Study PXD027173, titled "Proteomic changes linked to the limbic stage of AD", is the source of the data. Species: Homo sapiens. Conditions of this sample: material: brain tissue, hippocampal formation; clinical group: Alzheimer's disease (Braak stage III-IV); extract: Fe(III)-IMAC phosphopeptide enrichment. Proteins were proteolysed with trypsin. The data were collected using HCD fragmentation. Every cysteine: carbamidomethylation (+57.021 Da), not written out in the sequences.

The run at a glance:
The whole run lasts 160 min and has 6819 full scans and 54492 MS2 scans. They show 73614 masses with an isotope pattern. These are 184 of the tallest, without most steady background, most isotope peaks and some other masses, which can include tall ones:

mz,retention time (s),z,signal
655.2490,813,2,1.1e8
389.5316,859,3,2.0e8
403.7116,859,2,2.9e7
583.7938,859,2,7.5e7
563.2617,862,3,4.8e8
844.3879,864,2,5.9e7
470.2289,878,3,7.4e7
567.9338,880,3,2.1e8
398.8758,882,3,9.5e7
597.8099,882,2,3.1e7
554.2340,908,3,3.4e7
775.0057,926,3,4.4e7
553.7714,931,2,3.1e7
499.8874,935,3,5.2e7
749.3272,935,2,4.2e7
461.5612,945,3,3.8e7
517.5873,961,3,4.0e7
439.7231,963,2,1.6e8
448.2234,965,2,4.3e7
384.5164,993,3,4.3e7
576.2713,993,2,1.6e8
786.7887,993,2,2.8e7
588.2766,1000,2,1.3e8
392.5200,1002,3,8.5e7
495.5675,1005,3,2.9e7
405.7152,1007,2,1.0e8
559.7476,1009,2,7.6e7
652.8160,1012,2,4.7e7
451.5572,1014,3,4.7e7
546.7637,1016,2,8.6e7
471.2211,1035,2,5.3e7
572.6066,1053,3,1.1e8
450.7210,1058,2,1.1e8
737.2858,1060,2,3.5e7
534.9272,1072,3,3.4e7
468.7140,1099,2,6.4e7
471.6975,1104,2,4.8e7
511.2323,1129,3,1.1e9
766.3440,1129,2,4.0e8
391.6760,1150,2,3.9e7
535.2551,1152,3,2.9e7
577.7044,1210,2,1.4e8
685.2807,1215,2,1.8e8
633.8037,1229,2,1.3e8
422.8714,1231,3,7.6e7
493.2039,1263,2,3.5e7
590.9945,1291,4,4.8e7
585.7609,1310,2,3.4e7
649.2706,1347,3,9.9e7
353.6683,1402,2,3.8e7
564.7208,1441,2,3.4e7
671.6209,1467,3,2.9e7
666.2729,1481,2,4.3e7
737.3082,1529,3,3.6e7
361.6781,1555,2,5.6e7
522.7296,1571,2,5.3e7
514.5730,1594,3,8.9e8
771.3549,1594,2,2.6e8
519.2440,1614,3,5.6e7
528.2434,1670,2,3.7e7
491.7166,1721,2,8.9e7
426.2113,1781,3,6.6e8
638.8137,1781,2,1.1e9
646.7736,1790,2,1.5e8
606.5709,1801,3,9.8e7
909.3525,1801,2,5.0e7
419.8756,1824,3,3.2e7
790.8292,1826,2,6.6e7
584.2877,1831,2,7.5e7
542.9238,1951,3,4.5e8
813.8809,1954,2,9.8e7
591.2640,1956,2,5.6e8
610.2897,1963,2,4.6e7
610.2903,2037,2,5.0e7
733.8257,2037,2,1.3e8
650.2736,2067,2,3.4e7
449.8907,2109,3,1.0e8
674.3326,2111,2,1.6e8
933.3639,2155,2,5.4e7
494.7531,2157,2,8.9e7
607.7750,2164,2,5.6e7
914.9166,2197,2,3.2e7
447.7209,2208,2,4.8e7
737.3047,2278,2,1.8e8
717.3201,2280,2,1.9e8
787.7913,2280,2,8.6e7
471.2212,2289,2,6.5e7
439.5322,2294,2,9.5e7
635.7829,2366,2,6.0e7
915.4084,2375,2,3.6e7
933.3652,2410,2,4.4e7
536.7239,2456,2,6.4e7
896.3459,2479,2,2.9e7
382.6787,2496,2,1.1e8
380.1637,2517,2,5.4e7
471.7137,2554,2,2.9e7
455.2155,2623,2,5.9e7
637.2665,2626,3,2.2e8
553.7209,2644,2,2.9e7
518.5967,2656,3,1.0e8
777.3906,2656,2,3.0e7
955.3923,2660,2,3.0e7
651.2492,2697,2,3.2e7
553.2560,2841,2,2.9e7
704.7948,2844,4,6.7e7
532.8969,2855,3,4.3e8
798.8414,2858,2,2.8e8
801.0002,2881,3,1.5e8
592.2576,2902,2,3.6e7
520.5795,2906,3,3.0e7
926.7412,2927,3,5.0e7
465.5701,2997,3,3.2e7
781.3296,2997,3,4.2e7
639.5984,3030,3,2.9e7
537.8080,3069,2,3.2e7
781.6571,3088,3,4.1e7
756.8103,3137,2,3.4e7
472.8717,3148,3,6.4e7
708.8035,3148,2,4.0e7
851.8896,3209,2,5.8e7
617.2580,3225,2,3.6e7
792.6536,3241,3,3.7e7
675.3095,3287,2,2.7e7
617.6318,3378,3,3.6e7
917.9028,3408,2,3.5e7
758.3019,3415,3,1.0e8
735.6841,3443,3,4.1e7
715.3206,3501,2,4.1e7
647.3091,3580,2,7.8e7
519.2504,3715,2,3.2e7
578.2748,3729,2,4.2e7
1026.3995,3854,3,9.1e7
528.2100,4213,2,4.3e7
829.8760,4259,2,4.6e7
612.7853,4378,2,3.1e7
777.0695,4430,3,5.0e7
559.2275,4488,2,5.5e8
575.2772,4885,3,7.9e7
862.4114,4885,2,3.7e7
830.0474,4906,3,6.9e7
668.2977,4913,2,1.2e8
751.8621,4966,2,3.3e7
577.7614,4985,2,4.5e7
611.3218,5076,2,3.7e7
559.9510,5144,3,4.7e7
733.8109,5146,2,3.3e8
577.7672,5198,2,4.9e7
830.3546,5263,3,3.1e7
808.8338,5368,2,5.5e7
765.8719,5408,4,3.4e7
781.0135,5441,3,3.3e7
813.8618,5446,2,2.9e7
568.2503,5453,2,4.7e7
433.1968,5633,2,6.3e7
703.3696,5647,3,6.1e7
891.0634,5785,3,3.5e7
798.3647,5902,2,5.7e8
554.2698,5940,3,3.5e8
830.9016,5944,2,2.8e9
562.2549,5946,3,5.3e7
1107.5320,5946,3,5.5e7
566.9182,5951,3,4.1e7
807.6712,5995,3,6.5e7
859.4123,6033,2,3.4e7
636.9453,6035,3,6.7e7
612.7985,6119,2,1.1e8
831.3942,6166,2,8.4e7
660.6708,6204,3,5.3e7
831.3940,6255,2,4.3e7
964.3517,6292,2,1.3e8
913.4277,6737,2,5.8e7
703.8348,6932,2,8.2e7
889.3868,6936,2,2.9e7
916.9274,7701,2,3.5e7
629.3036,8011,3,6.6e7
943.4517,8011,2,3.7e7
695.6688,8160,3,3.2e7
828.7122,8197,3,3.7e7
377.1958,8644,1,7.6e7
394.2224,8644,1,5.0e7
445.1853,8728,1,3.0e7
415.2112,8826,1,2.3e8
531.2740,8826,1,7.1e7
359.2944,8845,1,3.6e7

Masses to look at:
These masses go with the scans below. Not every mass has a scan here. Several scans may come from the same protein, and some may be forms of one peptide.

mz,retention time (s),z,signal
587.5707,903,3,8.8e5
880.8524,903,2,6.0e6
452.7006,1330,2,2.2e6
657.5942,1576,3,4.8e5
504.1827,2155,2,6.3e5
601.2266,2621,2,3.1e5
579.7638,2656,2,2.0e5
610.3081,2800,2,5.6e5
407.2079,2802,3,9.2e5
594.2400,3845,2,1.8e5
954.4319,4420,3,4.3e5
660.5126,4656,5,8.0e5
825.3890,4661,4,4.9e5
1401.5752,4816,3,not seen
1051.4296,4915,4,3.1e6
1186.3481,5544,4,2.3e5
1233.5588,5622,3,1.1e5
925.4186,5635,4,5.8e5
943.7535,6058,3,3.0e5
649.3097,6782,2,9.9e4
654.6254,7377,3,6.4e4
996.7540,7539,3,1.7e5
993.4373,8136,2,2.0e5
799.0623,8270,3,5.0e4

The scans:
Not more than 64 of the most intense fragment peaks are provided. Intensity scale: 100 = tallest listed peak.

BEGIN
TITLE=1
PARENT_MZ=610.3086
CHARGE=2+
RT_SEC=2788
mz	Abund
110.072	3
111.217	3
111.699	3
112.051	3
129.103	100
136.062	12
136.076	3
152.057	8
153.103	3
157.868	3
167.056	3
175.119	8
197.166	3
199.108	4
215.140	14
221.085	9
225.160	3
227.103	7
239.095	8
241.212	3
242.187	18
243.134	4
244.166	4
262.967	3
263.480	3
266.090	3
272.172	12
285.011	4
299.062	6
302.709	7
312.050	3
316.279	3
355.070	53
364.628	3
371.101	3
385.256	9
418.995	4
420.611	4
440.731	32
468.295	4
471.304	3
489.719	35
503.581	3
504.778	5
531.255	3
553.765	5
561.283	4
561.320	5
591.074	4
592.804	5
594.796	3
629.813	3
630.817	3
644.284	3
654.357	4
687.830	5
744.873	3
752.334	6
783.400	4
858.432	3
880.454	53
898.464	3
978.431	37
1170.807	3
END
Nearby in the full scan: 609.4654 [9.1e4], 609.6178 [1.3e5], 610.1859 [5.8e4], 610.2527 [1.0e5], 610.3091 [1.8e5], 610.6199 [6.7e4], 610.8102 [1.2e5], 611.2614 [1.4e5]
Identified fragments: {"175.119": "y1 +R", "272.172": "y2 +P", "385.256": "y3 +L", "752.334": "y6 +ADT(ph)", "978.431": "y8 +PE", "489.719": "y8++", "553.765": "y9++ +K", "242.187": "b2 +LK", "468.295": "y4-H3PO4", "783.400": "y7-H3PO4", "880.454": "y8-H3PO4", "440.731": "y8-H3PO4++", "504.778": "y9-H3PO4++", "225.160": "b2-NH3", "561.320": "prec-H3PO4++", "199.108": "PE-CO internal", "227.103": "PE internal"}
Top hit: LKPEADT(ph)LPR - 0.99
Protein: Hepatic and glial cell adhesion molecule (HEPACAM, Q14CZ8)

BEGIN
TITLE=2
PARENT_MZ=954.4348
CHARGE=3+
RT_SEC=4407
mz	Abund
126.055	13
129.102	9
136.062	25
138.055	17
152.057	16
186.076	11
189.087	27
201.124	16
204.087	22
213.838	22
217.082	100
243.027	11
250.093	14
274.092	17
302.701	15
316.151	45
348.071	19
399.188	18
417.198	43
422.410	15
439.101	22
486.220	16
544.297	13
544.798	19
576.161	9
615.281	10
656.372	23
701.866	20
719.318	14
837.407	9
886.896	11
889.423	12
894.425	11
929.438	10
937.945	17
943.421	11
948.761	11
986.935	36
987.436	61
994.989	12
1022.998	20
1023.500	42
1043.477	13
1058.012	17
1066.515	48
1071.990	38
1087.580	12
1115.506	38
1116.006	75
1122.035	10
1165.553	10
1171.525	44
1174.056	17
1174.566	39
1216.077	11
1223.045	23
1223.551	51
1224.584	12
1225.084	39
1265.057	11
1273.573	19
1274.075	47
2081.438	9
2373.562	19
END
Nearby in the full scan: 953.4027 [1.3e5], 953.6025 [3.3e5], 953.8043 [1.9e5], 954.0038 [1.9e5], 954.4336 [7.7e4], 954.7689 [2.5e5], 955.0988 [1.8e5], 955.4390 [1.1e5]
Identified fragments: {"656.372": "y6", "1087.580": "y10", "544.297": "y10++", "701.866": "y13++ +SLD", "943.421": "y17++", "986.935": "y18++ +S", "1043.477": "y19++ +L", "1071.990": "y20++ +G", "1115.506": "y21++ +S", "1223.045": "y23++ +SQ", "1273.573": "y24++ +T", "217.082": "b2 +SE", "316.151": "b3 +V", "417.198": "b4 +T", "719.318": "b7 +SQS", "889.423": "b9 +GL", "837.407": "y16-H3PO4++", "894.425": "y17-H3PO4++", "937.945": "y18-H3PO4++", "1022.998": "y20-H3PO4++", "1066.515": "y21-H3PO4++", "1174.056": "y23-H3PO4++", "1224.584": "y24-H3PO4++", "1265.057": "y24-NH3++", "399.188": "b4-H2O", "486.220": "b5-H2O", "189.087": "a2", "948.761": "prec-NH3+++", "201.124": "VT internal", "987.436": "y18++ isotope", "1023.500": "y20-H3PO4++ isotope", "1116.006": "y21++ isotope", "1174.566": "y23-H3PO4++ isotope", "1223.551": "y23++ isotope", "1274.075": "y24++ isotope"}
Top hit: SEVTSQSGLSNS(ph)SDSLDSSTRPPSVTR - 0.45; else SEVTSQSGLSNSS(ph)DSLDSSTRPPSVTR - 0.40
These differ only in where the modification sits.
Protein: Disks large-associated protein 4 (DLGAP4, Q9Y2H0)

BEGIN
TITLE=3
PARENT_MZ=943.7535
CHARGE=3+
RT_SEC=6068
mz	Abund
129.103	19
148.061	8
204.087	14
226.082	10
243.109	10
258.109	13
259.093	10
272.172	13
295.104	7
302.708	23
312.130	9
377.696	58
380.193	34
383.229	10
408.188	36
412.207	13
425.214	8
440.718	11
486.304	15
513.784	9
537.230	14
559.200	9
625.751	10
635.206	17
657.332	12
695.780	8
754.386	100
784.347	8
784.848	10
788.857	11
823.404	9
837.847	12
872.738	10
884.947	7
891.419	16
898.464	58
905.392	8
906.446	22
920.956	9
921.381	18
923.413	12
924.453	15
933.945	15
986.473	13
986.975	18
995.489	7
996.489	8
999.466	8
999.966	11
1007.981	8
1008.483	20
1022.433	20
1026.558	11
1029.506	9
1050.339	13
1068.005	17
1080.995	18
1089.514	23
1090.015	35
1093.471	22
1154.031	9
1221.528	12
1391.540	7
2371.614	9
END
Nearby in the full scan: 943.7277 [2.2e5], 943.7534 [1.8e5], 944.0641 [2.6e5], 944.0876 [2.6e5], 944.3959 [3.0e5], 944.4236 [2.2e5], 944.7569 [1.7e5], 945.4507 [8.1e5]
Identified fragments: {"272.172": "y2 +PR", "486.304": "y4 +TL", "898.464": "y8", "1026.558": "y9 +K", "513.784": "y9++", "884.947": "y15++", "1007.981": "y17++ +MD", "1089.514": "y18++ +Y", "1154.031": "y19++ +E", "243.109": "b2 +QN", "933.945": "y16-NH3++", "999.466": "y17-NH3++", "1080.995": "y18-NH3++", "226.082": "b2-NH3", "312.130": "b3-H3PO4", "425.214": "b4-H3PO4", "635.206": "b5-NH3", "999.966": "y17-NH3++ isotope", "1008.483": "y17++ isotope", "1090.015": "y18++ isotope"}
Top hit: QNS(ph)LEYMDQN(deam)DDRLKPEADTLPR - 0.60; else QNS(ph)LEYMDQ(deam)NDDRLKPEADTLPR - 0.30
Protein: Hepatic and glial cell adhesion molecule (HEPACAM, Q14CZ8)

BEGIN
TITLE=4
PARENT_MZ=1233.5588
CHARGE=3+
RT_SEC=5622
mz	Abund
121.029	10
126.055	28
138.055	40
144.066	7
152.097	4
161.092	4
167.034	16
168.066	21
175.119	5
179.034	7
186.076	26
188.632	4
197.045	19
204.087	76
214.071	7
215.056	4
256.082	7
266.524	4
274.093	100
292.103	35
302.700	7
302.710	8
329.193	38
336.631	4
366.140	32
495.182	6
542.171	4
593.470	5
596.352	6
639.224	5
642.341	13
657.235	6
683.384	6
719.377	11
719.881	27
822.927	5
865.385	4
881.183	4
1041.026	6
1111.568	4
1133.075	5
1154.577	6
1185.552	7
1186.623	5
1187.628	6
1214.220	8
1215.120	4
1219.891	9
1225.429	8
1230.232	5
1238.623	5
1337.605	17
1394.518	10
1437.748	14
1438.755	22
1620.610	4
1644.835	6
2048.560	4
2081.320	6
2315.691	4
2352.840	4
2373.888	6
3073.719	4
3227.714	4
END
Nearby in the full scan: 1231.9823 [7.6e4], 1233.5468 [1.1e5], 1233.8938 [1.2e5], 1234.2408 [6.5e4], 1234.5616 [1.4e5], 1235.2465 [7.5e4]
Identified fragments: {"175.119": "y1 +R", "329.193": "y3 +PG", "596.352": "y6 +PAV", "683.384": "y7 +S", "1186.623": "y12", "642.341": "y13++ +P", "1437.748": "y15 +PG", "719.377": "y15++", "1225.429": "b10", "719.881": "y15++ isotope", "1187.628": "y12 isotope", "1438.755": "y15 isotope"}
Top hit: DKDS(ph)PETEENPAPEPRSATEPGPPGYSVSPAVPGR isolated at M+1 - 0.50
Protein: Hepatic and glial cell adhesion molecule (HEPACAM, Q14CZ8), if the peptide is right

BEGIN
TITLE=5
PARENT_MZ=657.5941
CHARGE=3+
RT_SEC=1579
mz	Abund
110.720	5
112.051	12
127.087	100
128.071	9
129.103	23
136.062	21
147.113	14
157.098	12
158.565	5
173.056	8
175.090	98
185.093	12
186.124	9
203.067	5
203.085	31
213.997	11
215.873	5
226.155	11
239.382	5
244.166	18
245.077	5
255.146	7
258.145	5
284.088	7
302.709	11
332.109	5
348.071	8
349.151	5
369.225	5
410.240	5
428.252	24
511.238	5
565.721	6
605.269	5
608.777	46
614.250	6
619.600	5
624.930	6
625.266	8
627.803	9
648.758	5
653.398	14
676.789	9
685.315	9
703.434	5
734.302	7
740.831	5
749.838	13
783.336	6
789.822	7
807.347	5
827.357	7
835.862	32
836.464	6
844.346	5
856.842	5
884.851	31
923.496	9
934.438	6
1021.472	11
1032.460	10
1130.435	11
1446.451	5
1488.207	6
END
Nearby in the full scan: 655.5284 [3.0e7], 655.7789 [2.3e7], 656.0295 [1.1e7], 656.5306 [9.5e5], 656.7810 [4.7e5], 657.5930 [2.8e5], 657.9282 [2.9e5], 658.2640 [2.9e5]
Identified fragments: {"147.113": "y1 +K", "244.166": "y2 +P", "428.252": "y4 +PS", "653.398": "y6 +PK", "934.438": "y9 +GGS(ph)", "1021.472": "y10 +S", "511.238": "y10++", "676.789": "y13++ +SDE", "734.302": "y14++ +D", "884.851": "y17++ +GDE", "203.085": "b2 +AM", "129.103": "y1-H2O", "226.155": "y2-H2O", "157.098": "y3-H2O++", "410.240": "y4-H2O", "836.464": "y9-H3PO4", "923.496": "y10-H3PO4", "627.803": "y13-H3PO4++", "685.315": "y14-H3PO4++", "749.838": "y15-H3PO4++", "789.822": "y15-H2O++", "807.347": "y16-H3PO4++", "835.862": "y17-H3PO4++", "175.090": "a2", "624.930": "prec-H3PO4+++", "173.056": "GD internal", "185.093": "PS internal", "203.067": "DS internal", "245.077": "DE internal", "332.109": "EDS internal", "625.266": "prec-H3PO4+++ isotope"}
Top hit: AMGDEDSDESGGS(ph)PKPSPK - 0.98
Protein: Disks large-associated protein 4 (DLGAP4, Q9Y2H0)

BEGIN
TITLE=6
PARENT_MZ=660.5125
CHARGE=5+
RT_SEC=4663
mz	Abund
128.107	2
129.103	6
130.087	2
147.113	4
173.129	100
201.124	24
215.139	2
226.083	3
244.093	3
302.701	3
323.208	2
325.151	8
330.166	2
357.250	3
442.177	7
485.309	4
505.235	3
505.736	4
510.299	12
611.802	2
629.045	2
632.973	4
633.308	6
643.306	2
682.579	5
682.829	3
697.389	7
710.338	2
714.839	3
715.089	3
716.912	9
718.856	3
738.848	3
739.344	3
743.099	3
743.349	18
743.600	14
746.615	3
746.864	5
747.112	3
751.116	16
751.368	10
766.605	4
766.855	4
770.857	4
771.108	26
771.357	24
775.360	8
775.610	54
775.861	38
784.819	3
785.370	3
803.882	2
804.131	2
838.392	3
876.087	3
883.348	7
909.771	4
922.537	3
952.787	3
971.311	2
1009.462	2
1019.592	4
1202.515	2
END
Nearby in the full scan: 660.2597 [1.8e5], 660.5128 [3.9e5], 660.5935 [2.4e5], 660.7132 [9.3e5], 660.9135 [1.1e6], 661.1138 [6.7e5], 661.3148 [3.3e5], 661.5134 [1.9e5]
Identified fragments: {"147.113": "y1 +K", "357.250": "y3 +PL", "485.309": "y4 +Q", "697.389": "y6 +PD", "922.537": "y8 +PK", "1019.592": "y9 +P", "510.299": "y9++", "716.912": "y13++", "632.973": "y16+++ +CHS(ph)", "201.124": "b2 +SL", "330.166": "b3 +E", "129.103": "y1-H2O", "130.087": "y1-NH3", "173.129": "a2", "323.208": "KPP internal", "633.308": "y16+++ isotope"}
Top hit: SLENETLNKEEDCHS(ph)PTSKPPKPDQPLK - 0.75; else SLENET(ph)LNKEEDCHSPTSKPPKPDQPLK - 0.10
These differ only in where the modification sits.
Protein: Eukaryotic translation initiation factor 4B (EIF4B, P23588)

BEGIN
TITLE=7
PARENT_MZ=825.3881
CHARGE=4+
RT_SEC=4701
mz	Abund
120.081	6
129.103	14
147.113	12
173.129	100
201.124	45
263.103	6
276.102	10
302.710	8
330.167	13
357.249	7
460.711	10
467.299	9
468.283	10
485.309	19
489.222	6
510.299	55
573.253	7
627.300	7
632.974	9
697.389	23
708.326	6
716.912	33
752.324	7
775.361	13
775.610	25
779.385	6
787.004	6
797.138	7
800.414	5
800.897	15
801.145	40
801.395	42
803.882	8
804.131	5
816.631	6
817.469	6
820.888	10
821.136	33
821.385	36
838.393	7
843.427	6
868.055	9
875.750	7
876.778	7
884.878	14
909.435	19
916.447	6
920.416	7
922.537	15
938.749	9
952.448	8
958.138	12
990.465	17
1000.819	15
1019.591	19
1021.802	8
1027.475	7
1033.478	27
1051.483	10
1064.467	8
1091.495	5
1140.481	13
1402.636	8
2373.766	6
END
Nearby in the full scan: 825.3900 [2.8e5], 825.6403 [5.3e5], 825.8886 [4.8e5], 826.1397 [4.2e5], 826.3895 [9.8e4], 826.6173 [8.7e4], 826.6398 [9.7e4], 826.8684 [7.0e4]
Identified fragments: {"147.113": "y1 +K", "357.249": "y3 +PL", "485.309": "y4 +Q", "697.389": "y6 +PD", "922.537": "y8 +PK", "1019.591": "y9 +P", "510.299": "y9++", "716.912": "y13++", "800.414": "y14++ +S(ph)", "632.974": "y16+++ +CH", "875.750": "y22+++", "909.435": "y23+++ +T", "952.448": "y24+++ +E", "990.465": "y25+++ +N", "1033.478": "y26+++ +E", "775.361": "y26++++", "201.124": "b2 +SL", "330.167": "b3 +E", "573.253": "b5 +NE", "1402.636": "b12", "1140.481": "b19++", "868.055": "b22+++ +PPK", "938.749": "b24+++ +PD", "1051.483": "b27+++ +QPL", "129.103": "y1-H2O", "467.299": "y4-H2O", "468.283": "y4-NH3", "884.878": "b15-H3PO4++", "1091.495": "b19-H3PO4++", "173.129": "a2", "800.897": "prec-H3PO4++++", "820.888": "prec-H2O++++", "821.136": "prec-NH3++++", "775.610": "y26++++ isotope", "801.145": "prec-H3PO4++++ isotope", "801.395": "prec-H3PO4++++ 2nd isotope", "821.385": "prec-NH3++++ isotope"}
Top hit: SLENETLNKEEDCHS(ph)PTSKPPKPDQPLK - 0.98
Protein: Eukaryotic translation initiation factor 4B (EIF4B, P23588)

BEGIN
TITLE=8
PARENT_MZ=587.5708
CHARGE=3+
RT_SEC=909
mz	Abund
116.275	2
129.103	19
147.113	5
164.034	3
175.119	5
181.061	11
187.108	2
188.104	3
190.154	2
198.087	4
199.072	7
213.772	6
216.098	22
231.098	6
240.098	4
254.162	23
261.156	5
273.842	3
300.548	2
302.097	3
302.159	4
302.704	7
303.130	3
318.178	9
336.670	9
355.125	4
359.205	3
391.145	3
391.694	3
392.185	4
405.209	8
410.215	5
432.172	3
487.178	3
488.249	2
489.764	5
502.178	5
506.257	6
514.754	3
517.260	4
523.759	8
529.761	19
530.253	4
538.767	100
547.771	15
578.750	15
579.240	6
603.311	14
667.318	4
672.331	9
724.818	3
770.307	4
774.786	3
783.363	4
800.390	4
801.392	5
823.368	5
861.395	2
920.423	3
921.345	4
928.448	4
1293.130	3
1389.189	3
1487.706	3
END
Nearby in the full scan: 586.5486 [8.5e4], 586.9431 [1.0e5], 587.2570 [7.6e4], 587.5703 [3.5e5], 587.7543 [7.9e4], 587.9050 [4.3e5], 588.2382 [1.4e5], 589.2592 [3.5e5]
Identified fragments: {"147.113": "y1 +K", "261.156": "y3 +GG", "318.178": "y4 +G", "405.209": "y5 +S", "506.257": "y6 +T", "603.311": "y7 +P", "302.159": "y7++", "770.307": "y8 +S(ph)", "216.098": "b2 +SQ", "303.130": "b3 +S", "129.103": "y1-H2O", "187.108": "y2-NH3", "488.249": "y6-H2O", "672.331": "y8-H3PO4", "336.670": "y8-H3PO4++", "800.390": "y9-H3PO4", "928.448": "y10-H3PO4", "198.087": "b2-H2O", "199.072": "b2-NH3", "487.178": "b5-H2O", "188.104": "a2", "391.145": "SSDT internal"}
Top hit: SQSSDTEQQS(ph)PTSGGGK - 0.99
Protein: Eukaryotic translation initiation factor 4B (EIF4B, P23588)

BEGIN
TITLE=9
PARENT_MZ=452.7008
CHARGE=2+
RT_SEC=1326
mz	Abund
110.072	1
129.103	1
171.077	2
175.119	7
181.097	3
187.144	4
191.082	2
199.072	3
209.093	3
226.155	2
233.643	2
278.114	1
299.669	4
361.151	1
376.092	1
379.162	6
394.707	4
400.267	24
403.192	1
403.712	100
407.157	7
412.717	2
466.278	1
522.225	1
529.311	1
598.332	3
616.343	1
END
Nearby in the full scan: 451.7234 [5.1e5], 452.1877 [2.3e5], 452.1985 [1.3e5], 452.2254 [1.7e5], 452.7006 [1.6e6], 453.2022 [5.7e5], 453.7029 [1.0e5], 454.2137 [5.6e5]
Identified fragments: {"175.119": "y1 +R", "400.267": "y3 +PK", "529.311": "y4 +E", "209.093": "b2 +(pyro)-QP", "376.092": "b3 +S(ph)", "598.332": "y5-H3PO4", "299.669": "y5-H3PO4++", "191.082": "b2-H2O", "278.114": "b3-H3PO4", "407.157": "b4-H3PO4", "181.097": "a2", "403.712": "prec-H3PO4++", "226.155": "PK internal"}
Top hit: (pyro)-QPS(ph)EPKR - 0.98
Protein: Ras-related protein Rab-22A (RAB22A, Q9UL26)

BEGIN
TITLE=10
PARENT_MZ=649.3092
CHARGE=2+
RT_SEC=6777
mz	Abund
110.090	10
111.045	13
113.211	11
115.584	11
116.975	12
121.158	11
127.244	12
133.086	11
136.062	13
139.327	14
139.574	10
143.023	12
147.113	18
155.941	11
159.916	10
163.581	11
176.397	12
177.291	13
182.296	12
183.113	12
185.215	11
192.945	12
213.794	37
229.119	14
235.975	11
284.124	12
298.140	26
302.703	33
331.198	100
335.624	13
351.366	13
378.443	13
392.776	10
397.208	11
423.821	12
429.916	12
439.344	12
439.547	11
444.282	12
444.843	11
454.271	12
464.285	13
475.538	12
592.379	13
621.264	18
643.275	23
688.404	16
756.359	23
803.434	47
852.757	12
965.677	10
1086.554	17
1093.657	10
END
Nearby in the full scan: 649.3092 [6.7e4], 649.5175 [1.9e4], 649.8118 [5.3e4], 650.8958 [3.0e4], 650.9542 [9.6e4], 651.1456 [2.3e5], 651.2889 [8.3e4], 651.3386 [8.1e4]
Identified fragments: {"147.113": "y1 +K", "331.198": "y3 +PS", "444.282": "y4 +L", "688.404": "y6 +ML", "803.434": "y7 +D", "229.119": "b2 +LD", "1086.554": "y10-H3PO4", "298.140": "b3-H3PO4", "397.208": "b4-H3PO4", "643.275": "b6-H3PO4", "756.359": "b7-H3PO4"}
Top hit: LDS(ph)VDMLLPSK - 0.99
Protein: Disks large-associated protein 4 (DLGAP4, Q9Y2H0)

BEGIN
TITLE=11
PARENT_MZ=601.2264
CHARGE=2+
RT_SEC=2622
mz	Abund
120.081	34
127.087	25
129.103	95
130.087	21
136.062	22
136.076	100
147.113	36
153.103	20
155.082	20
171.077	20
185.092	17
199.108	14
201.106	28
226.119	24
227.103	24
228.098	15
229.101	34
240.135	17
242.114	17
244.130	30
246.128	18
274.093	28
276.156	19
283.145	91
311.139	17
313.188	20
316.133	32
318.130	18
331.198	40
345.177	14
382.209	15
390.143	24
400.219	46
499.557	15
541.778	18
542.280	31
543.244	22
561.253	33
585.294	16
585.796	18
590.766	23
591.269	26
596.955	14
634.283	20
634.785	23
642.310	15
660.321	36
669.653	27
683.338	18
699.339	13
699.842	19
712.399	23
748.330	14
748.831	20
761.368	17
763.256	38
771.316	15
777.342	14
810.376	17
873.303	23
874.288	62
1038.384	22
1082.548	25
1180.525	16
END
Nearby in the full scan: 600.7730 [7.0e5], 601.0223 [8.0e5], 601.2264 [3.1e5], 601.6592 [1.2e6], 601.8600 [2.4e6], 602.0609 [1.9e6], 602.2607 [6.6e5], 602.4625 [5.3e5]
Identified fragments: {"147.113": "y1 +K", "390.143": "y2 +Y(ph)", "763.256": "y5 +DEE", "1038.384": "y7 +FQ", "311.139": "b2 +YF", "129.103": "y1-H2O", "130.087": "y1-NH3", "873.303": "y6-H2O", "874.288": "y6-NH3", "283.145": "a2", "120.081": "imm F", "136.076": "imm Y"}
Top hit: YFQDEEY(ph)K - 0.99
Protein: Synaptic vesicle glycoprotein 2B (SV2B, Q7L1I2)

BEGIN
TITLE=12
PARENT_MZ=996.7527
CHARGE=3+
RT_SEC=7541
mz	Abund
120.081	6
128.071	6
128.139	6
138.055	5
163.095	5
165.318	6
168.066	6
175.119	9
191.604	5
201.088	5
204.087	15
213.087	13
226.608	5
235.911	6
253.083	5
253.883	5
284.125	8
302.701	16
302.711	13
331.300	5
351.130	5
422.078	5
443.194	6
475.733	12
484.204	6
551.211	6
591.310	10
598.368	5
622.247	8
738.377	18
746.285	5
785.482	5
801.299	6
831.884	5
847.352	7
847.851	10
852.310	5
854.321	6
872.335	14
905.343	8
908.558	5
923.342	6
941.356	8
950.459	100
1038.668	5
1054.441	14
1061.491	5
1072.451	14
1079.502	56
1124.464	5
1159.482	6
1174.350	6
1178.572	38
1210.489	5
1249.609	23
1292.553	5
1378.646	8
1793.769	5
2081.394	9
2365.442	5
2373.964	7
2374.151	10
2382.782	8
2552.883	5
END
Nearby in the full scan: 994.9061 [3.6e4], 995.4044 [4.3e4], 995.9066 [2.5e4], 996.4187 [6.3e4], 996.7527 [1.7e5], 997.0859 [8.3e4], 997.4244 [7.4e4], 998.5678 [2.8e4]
Identified fragments: {"175.119": "y1 +R", "591.310": "y5", "738.377": "y6 +F", "950.459": "y8 +PD", "475.733": "y8++", "1079.502": "y9 +E", "1178.572": "y10 +V", "1249.609": "y11 +A", "1378.646": "y12 +E", "801.299": "b6", "872.335": "b7 +A", "1072.451": "b9 +SL", "1159.482": "b10 +S", "905.343": "b16++", "1061.491": "y9-H2O", "854.321": "b7-H2O", "941.356": "b8-H2O", "1054.441": "b9-H2O", "201.088": "AE internal", "213.087": "PD internal", "284.125": "PDA internal", "484.204": "PDAEA internal", "120.081": "imm F"}
Top hit: EHNSM(ox)WASLSS(ph)PDAEAVEPDFSSIER isolated at M+1 - 0.85
Protein: Inverted formin-2 (INF2, Q27J81)

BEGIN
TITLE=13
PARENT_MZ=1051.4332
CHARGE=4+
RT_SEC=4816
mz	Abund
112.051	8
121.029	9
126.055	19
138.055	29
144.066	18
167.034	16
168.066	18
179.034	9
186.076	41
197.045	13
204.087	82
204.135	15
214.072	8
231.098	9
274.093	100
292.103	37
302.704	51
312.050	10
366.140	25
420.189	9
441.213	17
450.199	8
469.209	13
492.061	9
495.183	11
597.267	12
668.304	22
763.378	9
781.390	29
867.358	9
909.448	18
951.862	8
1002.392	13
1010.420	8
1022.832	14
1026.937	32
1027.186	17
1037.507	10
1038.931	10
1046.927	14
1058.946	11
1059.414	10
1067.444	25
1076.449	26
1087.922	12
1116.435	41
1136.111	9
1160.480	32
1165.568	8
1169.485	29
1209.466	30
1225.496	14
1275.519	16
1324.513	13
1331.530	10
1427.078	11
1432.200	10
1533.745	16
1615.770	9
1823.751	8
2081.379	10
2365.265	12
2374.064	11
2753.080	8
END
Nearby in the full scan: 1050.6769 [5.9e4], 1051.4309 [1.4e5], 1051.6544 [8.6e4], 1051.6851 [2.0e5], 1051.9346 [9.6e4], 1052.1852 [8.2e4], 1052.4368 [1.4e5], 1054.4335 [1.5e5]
Identified fragments: {"204.135": "y2 +GK", "951.862": "y17++", "1002.392": "y18++ +T", "1059.414": "y19++ +N", "1087.922": "y20++ +G", "1116.435": "y21++ +G", "1209.466": "y23++ +GE", "1324.513": "y25++ +TE", "469.209": "b4", "597.267": "b5 +Q", "668.304": "b6 +A", "781.390": "b7 +I", "909.448": "b8 +Q", "1037.507": "b9 +Q", "1165.568": "b10 +Q", "867.358": "y16-H3PO4++", "1010.420": "y19-H3PO4++", "1038.931": "y20-H3PO4++", "1067.444": "y21-H3PO4++", "1160.480": "y23-H3PO4++", "1275.519": "y25-H3PO4++", "1427.078": "y28-H3PO4++", "763.378": "b7-H2O", "441.213": "a4", "1026.937": "prec-H3PO4++++", "1046.927": "prec-H2O++++", "420.189": "GYQA internal", "450.199": "TGYQ internal", "1027.186": "prec-H3PO4++++ isotope"}
Top hit: FTGYQAIQQQSSSETEGEGGNTADAS(ph)SEEEGDRVEEDGK - 0.45; else FTGYQAIQQQSSSETEGEGGNTADASS(ph)EEEGDRVEEDGK - 0.45
These differ only in where the modification sits.
Protein: Hepatoma-derived growth factor-related protein 3 (HDGFL3, Q9Y3E1)

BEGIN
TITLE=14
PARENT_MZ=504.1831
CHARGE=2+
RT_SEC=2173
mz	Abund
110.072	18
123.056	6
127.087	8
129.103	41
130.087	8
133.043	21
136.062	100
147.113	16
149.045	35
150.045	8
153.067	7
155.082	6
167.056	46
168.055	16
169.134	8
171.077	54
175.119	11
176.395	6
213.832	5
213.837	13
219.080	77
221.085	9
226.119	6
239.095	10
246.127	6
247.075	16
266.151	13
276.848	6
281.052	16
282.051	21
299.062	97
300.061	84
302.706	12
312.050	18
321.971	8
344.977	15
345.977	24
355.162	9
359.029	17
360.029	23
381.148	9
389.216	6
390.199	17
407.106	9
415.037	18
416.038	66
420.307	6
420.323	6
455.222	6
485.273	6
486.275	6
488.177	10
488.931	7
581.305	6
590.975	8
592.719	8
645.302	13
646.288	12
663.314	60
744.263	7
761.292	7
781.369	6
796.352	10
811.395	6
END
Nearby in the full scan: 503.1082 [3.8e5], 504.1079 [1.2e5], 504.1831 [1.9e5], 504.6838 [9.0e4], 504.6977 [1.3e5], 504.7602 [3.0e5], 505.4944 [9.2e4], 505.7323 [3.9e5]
Identified fragments: {"147.113": "y1 +K", "488.177": "y4 +S(ph)SS", "761.292": "y6 +CL", "381.148": "y6++", "247.075": "b2 +DM", "407.106": "b3 +C", "129.103": "y1-H2O", "130.087": "y1-NH3", "390.199": "y4-H3PO4", "663.314": "y6-H3PO4", "744.263": "y6-NH3", "219.080": "a2", "133.043": "imm C(cam)"}
Top hit: DMCLS(ph)SSK - 0.55; else DMCLSSS(ph)K - 0.20; else DMCLSS(ph)SK - 0.20
These differ only in where the modification sits.
Protein: Synaptic vesicle glycoprotein 2B (SV2B, Q7L1I2)

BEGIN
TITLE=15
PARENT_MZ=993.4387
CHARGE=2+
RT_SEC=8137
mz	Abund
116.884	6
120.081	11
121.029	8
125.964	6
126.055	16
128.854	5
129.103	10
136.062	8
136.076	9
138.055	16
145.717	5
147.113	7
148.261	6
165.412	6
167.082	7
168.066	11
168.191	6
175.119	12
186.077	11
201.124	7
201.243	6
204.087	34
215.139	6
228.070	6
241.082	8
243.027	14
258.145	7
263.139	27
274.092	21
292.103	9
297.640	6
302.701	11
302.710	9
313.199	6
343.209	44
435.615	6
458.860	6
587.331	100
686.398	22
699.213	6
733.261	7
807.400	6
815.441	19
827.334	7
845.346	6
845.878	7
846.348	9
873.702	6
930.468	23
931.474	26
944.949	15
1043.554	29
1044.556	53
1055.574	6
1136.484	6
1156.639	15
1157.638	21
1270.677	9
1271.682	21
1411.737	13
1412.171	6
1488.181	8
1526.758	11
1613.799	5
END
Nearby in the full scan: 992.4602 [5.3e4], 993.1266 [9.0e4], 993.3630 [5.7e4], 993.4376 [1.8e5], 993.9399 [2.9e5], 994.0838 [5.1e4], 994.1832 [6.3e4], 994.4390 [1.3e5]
Identified fragments: {"175.119": "y1 +R", "343.209": "y3 +PA", "587.331": "y5 +PF", "686.398": "y6 +V", "815.441": "y7 +E", "930.468": "y8 +D", "1043.554": "y9 +L", "1156.639": "y10 +I", "1270.677": "y11 +N", "1526.758": "y14-NH3", "845.346": "b9-H3PO4", "120.081": "imm F", "931.474": "y8 isotope", "1157.638": "y10 isotope"}
Top hit: GSMS(ph)DSANILDEVPFPAR - 0.45; else GSMSDS(ph)ANILDEVPFPAR - 0.35; else GS(ph)MSDSANILDEVPFPAR - 0.15
These differ only in where the modification sits.
Protein: Membrane protein MLC1 (MLC1, Q15049)

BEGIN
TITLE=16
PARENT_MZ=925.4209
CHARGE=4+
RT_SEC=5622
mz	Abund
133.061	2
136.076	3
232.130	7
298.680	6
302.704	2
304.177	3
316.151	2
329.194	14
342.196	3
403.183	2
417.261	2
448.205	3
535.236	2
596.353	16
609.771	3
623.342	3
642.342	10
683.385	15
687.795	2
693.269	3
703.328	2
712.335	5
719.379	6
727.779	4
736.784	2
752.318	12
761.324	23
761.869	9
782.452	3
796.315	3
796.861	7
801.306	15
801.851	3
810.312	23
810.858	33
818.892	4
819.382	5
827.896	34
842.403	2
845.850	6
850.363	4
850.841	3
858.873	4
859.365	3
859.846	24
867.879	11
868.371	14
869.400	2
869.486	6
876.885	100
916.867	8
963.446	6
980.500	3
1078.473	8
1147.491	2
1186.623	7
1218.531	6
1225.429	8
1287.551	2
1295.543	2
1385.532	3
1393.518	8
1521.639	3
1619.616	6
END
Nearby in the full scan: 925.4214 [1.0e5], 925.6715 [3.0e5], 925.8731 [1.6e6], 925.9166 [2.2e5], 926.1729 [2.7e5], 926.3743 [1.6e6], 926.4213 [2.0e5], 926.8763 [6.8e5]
Identified fragments: {"329.194": "y3 +PGR", "596.353": "y6 +PAV", "298.680": "y6++", "683.385": "y7 +S", "342.196": "y7++", "782.452": "y8 +V", "869.486": "y9 +S", "1186.623": "y12 +PGY", "642.342": "y13++ +P", "719.379": "y15++ +PG", "1225.429": "b10", "1393.518": "b12 +PA", "1619.616": "b14 +PE", "810.312": "b14++", "1295.543": "b12-H3PO4", "736.784": "b13-H2O++", "1521.639": "b14-H3PO4", "761.324": "b14-H3PO4++", "801.306": "b14-H2O++", "136.076": "imm Y"}
Top hit: DKDS(ph)PETEENPAPEPRSATEPGPPGYSVSPAVPGR isolated at M+1 - 0.80; else DKDSPET(ph)EENPAPEPRSATEPGPPGYSVSPAVPGR isolated at M+1 - 0.10
These differ only in where the modification sits.
Protein: Hepatic and glial cell adhesion molecule (HEPACAM, Q14CZ8)

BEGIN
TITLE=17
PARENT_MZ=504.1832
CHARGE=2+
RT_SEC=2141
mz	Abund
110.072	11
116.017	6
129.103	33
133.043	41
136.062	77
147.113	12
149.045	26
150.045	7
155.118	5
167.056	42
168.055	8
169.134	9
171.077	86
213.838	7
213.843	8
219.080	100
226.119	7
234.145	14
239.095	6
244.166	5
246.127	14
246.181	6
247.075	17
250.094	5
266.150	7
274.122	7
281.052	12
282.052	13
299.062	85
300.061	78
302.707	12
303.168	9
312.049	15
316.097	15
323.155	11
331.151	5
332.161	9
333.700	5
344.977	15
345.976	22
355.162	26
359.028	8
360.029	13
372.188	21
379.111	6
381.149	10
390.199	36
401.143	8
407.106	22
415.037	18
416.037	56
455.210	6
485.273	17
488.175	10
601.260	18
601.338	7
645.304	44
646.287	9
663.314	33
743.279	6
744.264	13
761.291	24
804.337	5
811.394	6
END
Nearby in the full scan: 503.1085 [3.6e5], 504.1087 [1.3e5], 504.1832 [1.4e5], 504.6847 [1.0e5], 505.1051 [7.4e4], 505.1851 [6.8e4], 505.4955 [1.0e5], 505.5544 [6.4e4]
Identified fragments: {"147.113": "y1 +K", "234.145": "y2 +S", "401.143": "y3 +S(ph)", "488.175": "y4 +S", "601.260": "y5 +L", "761.291": "y6 +C", "381.149": "y6++", "247.075": "b2 +DM", "407.106": "b3 +C", "129.103": "y1-H2O", "303.168": "y3-H3PO4", "390.199": "y4-H3PO4", "663.314": "y6-H3PO4", "743.279": "y6-H2O", "744.264": "y6-NH3", "332.161": "y6-H3PO4++", "219.080": "a2", "379.111": "a3", "133.043": "imm C(cam)"}
Top hit: DMCLSS(ph)SK - 0.90; else DMCLSSS(ph)K - 0.05
These differ only in where the modification sits.
Protein: Synaptic vesicle glycoprotein 2B (SV2B, Q7L1I2)

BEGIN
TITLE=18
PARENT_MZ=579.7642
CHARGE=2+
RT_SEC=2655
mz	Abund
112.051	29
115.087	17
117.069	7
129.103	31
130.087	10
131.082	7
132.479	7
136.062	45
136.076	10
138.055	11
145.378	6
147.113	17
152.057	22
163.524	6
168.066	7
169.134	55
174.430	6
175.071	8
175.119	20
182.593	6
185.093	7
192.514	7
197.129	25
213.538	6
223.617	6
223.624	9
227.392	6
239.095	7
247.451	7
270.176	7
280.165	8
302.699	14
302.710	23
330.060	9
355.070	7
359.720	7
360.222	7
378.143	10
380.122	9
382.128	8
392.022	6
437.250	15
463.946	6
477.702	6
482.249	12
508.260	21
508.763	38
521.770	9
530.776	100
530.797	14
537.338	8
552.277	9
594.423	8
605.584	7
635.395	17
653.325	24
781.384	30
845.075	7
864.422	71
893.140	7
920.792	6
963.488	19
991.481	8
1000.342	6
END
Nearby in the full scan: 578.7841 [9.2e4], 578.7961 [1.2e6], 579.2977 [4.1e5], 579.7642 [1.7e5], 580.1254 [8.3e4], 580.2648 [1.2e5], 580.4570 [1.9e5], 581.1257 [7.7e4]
Identified fragments: {"175.119": "y1 +R", "437.250": "y3 +VY", "552.277": "y4 +D", "653.325": "y5 +T", "781.384": "y6 +Q", "197.129": "b2 +PV", "378.143": "b3 +T(ph)", "864.422": "y7-H3PO4", "963.488": "y8-H3PO4", "482.249": "y8-H3PO4++", "280.165": "b3-H3PO4", "169.134": "a2", "530.776": "prec-H3PO4++", "136.076": "imm Y"}
Top hit: PVT(ph)QTDVYR - 0.99
Protein: Rho-associated protein kinase 2 (ROCK2, O75116)

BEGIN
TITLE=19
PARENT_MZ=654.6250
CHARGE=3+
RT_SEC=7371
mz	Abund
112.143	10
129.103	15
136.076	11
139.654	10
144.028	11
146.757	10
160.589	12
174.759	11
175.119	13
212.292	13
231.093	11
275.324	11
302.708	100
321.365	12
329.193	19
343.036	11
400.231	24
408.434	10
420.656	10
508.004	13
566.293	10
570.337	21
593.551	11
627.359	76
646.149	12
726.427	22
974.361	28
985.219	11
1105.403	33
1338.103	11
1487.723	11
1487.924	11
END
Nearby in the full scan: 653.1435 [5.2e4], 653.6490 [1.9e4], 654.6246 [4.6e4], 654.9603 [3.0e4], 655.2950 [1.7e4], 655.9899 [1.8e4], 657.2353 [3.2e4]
Identified fragments: none made
Top hit: unassigned

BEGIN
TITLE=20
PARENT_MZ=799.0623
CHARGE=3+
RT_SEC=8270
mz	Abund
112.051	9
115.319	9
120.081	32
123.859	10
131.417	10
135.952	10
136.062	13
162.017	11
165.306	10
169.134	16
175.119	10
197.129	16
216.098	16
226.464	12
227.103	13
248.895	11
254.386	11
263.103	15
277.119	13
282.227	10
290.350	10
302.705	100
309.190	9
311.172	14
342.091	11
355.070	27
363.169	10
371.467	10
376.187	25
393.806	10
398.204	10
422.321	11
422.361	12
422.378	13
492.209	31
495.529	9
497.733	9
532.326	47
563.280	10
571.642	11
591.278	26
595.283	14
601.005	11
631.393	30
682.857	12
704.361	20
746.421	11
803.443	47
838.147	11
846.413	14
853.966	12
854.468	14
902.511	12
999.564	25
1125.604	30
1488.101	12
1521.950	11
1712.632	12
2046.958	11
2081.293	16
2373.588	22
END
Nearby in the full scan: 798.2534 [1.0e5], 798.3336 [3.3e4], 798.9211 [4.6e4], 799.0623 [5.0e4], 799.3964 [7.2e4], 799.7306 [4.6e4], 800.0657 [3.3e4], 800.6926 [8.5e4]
Identified fragments: {"175.119": "y1 +R", "532.326": "y4 +PFI", "631.393": "y5 +V", "746.421": "y6 +D", "803.443": "y7 +G", "902.511": "y8 +V", "999.564": "y9 +P", "846.413": "y16++", "216.098": "b2 +NT", "363.169": "b3 +F", "492.209": "b4 +E", "591.278": "b5 +V", "704.361": "b6 +I", "1125.604": "y11-H3PO4", "853.966": "y17-H3PO4++", "563.280": "a5", "311.172": "PVN internal", "376.187": "FEV internal", "398.204": "PVNS internal", "120.081": "imm F", "854.468": "y17-H3PO4++ isotope"}
Top hit: NTFEVIPVNSAGS(ph)PVGDVPFIR - 0.95
Protein: Disco-interacting protein 2 homolog B (DIP2B, Q9P265)

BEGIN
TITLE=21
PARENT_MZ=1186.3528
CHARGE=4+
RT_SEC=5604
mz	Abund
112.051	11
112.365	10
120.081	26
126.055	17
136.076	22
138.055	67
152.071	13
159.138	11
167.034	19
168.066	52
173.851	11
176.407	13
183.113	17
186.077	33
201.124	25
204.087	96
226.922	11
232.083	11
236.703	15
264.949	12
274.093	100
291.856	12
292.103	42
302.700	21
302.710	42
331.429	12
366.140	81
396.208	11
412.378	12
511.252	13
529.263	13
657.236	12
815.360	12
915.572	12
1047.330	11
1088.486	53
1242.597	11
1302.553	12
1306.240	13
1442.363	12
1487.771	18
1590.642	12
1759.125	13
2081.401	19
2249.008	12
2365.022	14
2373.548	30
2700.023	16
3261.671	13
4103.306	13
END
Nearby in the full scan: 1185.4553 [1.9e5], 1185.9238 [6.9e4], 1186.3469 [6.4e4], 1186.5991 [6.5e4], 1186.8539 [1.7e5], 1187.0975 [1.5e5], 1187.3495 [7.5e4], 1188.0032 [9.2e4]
Identified fragments: none made
Top hit: not identified

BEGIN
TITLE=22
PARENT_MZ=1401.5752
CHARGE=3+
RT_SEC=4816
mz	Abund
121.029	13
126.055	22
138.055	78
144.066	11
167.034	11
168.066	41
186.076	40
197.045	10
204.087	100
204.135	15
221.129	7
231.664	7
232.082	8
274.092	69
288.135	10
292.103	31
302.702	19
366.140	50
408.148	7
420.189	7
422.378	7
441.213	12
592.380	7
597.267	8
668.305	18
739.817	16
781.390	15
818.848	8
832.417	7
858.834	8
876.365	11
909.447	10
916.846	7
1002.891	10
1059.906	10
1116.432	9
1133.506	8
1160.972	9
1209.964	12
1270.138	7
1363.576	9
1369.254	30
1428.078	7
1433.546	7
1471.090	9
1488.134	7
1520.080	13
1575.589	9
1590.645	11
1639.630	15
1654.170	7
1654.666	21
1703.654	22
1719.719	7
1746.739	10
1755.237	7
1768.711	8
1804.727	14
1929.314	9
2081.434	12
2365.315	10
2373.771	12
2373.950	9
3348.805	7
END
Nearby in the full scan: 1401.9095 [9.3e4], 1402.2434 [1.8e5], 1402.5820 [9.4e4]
Identified fragments: {"204.135": "y2 +GK", "832.417": "y7", "1133.506": "y10 +EGD", "739.817": "y13++ +SEE", "818.848": "y15++ +AS", "876.365": "y16++ +D", "1116.432": "y21++", "597.267": "b5", "668.305": "b6 +A", "781.390": "b7 +I", "909.447": "b8 +Q", "288.135": "b3-H2O", "221.129": "a2"}
Top hit: FTGYQAIQQQSSSETEGEGGNT(ph)ADASSEEEGDRVEEDGK - 0.40; else FTGYQAIQQQSSSETEGEGGNTADAS(ph)SEEEGDRVEEDGK - 0.25; else FTGYQAIQQQSSS(ph)ETEGEGGNTADASSEEEGDRVEEDGK - 0.05; else FTGYQAIQQQS(ph)SSETEGEGGNTADASSEEEGDRVEEDGK - 0.05
These differ only in where the modification sits.
Protein: Hepatoma-derived growth factor-related protein 3 (HDGFL3, Q9Y3E1), if the peptide is right

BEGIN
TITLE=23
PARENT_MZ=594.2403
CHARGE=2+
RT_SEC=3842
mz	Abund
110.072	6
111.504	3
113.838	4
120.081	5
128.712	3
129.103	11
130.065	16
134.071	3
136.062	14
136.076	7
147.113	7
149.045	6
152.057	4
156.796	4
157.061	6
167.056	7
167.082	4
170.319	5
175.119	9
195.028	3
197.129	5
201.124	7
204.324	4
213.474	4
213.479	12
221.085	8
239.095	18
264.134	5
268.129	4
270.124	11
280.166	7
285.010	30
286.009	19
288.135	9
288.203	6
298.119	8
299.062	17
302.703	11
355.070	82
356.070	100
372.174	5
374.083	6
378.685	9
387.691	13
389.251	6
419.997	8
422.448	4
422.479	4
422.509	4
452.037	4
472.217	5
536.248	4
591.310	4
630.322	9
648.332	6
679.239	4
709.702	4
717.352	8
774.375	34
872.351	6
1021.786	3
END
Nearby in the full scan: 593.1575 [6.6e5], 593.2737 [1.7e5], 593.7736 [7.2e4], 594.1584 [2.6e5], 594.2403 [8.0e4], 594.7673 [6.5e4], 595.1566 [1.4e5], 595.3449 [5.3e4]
Identified fragments: {"175.119": "y1 +R", "288.203": "y2 +L", "389.251": "y3 +T", "591.310": "y5 +SD", "648.332": "y6 +G", "872.351": "y8 +GS(ph)", "630.322": "y6-H2O", "717.352": "y7-H3PO4", "774.375": "y8-H3PO4", "387.691": "y8-H3PO4++", "298.119": "b2-H2O", "288.135": "a2"}
Top hit: EWGS(ph)GSDTLR - 0.99
Protein: Sarcoplasmic/endoplasmic reticulum calcium ATPase 2 (ATP2A2, P16615)

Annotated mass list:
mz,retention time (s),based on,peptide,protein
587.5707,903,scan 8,SQSSDTEQQS(ph)PTSGGGK,EIF4B
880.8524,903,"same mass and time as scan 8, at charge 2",SQSSDTEQQS(ph)PTSGGGK,EIF4B
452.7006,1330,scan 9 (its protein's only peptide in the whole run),(pyro)-QPS(ph)EPKR,RAB22A (rests on one peptide)
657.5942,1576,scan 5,AMGDEDSDESGGS(ph)PKPSPK,DLGAP4
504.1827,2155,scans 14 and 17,DMCLSS(ph)SK (site uncertain),SV2B
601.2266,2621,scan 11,YFQDEEY(ph)K,SV2B
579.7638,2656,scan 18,PVT(ph)QTDVYR,ROCK2
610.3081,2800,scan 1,LKPEADT(ph)LPR,HEPACAM
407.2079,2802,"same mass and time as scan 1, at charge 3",LKPEADT(ph)LPR,HEPACAM
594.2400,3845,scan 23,EWGS(ph)GSDTLR,ATP2A2
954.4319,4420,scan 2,SEVTSQSGLSNS(ph)SDSLDSSTRPPSVTR (site uncertain),DLGAP4
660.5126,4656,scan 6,SLENETLNKEEDCHS(ph)PTSKPPKPDQPLK (site uncertain),EIF4B
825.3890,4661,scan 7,SLENETLNKEEDCHS(ph)PTSKPPKPDQPLK,EIF4B
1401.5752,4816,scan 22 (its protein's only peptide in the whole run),FTGYQAIQQQSSSETEGEGGNT(ph)ADASSEEEGDRVEEDGK (only a guess),"HDGFL3, if the peptide is right (rests on one peptide)"
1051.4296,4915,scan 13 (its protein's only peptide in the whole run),FTGYQAIQQQSSSETEGEGGNTADAS(ph)SEEEGDRVEEDGK (site uncertain),HDGFL3 (rests on one peptide)
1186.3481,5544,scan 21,unlabelled,-
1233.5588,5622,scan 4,DKDS(ph)PETEENPAPEPRSATEPGPPGYSVSPAVPGR isolated at M+1 (uncertain),"HEPACAM, if the peptide is right"
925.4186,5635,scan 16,DKDS(ph)PETEENPAPEPRSATEPGPPGYSVSPAVPGR isolated at M+1 (site uncertain),HEPACAM
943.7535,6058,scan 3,QNS(ph)LEYMDQN(deam)DDRLKPEADTLPR (uncertain),HEPACAM
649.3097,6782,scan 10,LDS(ph)VDMLLPSK,DLGAP4
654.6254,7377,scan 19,unlabelled,-
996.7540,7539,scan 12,EHNSM(ox)WASLSS(ph)PDAEAVEPDFSSIER isolated at M+1,INF2
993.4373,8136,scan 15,GSMS(ph)DSANILDEVPFPAR (site uncertain),MLC1
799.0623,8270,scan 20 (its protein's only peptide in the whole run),NTFEVIPVNSAGS(ph)PVGDVPFIR,DIP2B (rests on one peptide)

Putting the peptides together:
- Scans 1, 3 and 16: 3 peptides of Hepatic and glial cell adhesion molecule (HEPACAM, Q14CZ8). These scans cover residues 276-298 and 315-349 of its 416 residues. Scan 4 may belong here too.
- Scans 2, 5 and 10: 3 peptides of Disks large-associated protein 4 (DLGAP4, Q9Y2H0). These scans cover residues 372-390, 419-429 and 597-623 of its 992 residues.
- Scans 6, 7 and 8: 2 peptides of Eukaryotic translation initiation factor 4B (EIF4B, P23588). These scans cover residues 445-472 and 495-511 of its 611 residues.
- Scans 11, 14 and 17: 2 peptides of Synaptic vesicle glycoprotein 2B (SV2B, Q7L1I2). These scans cover residues 139-146 and 417-424 of its 683 residues.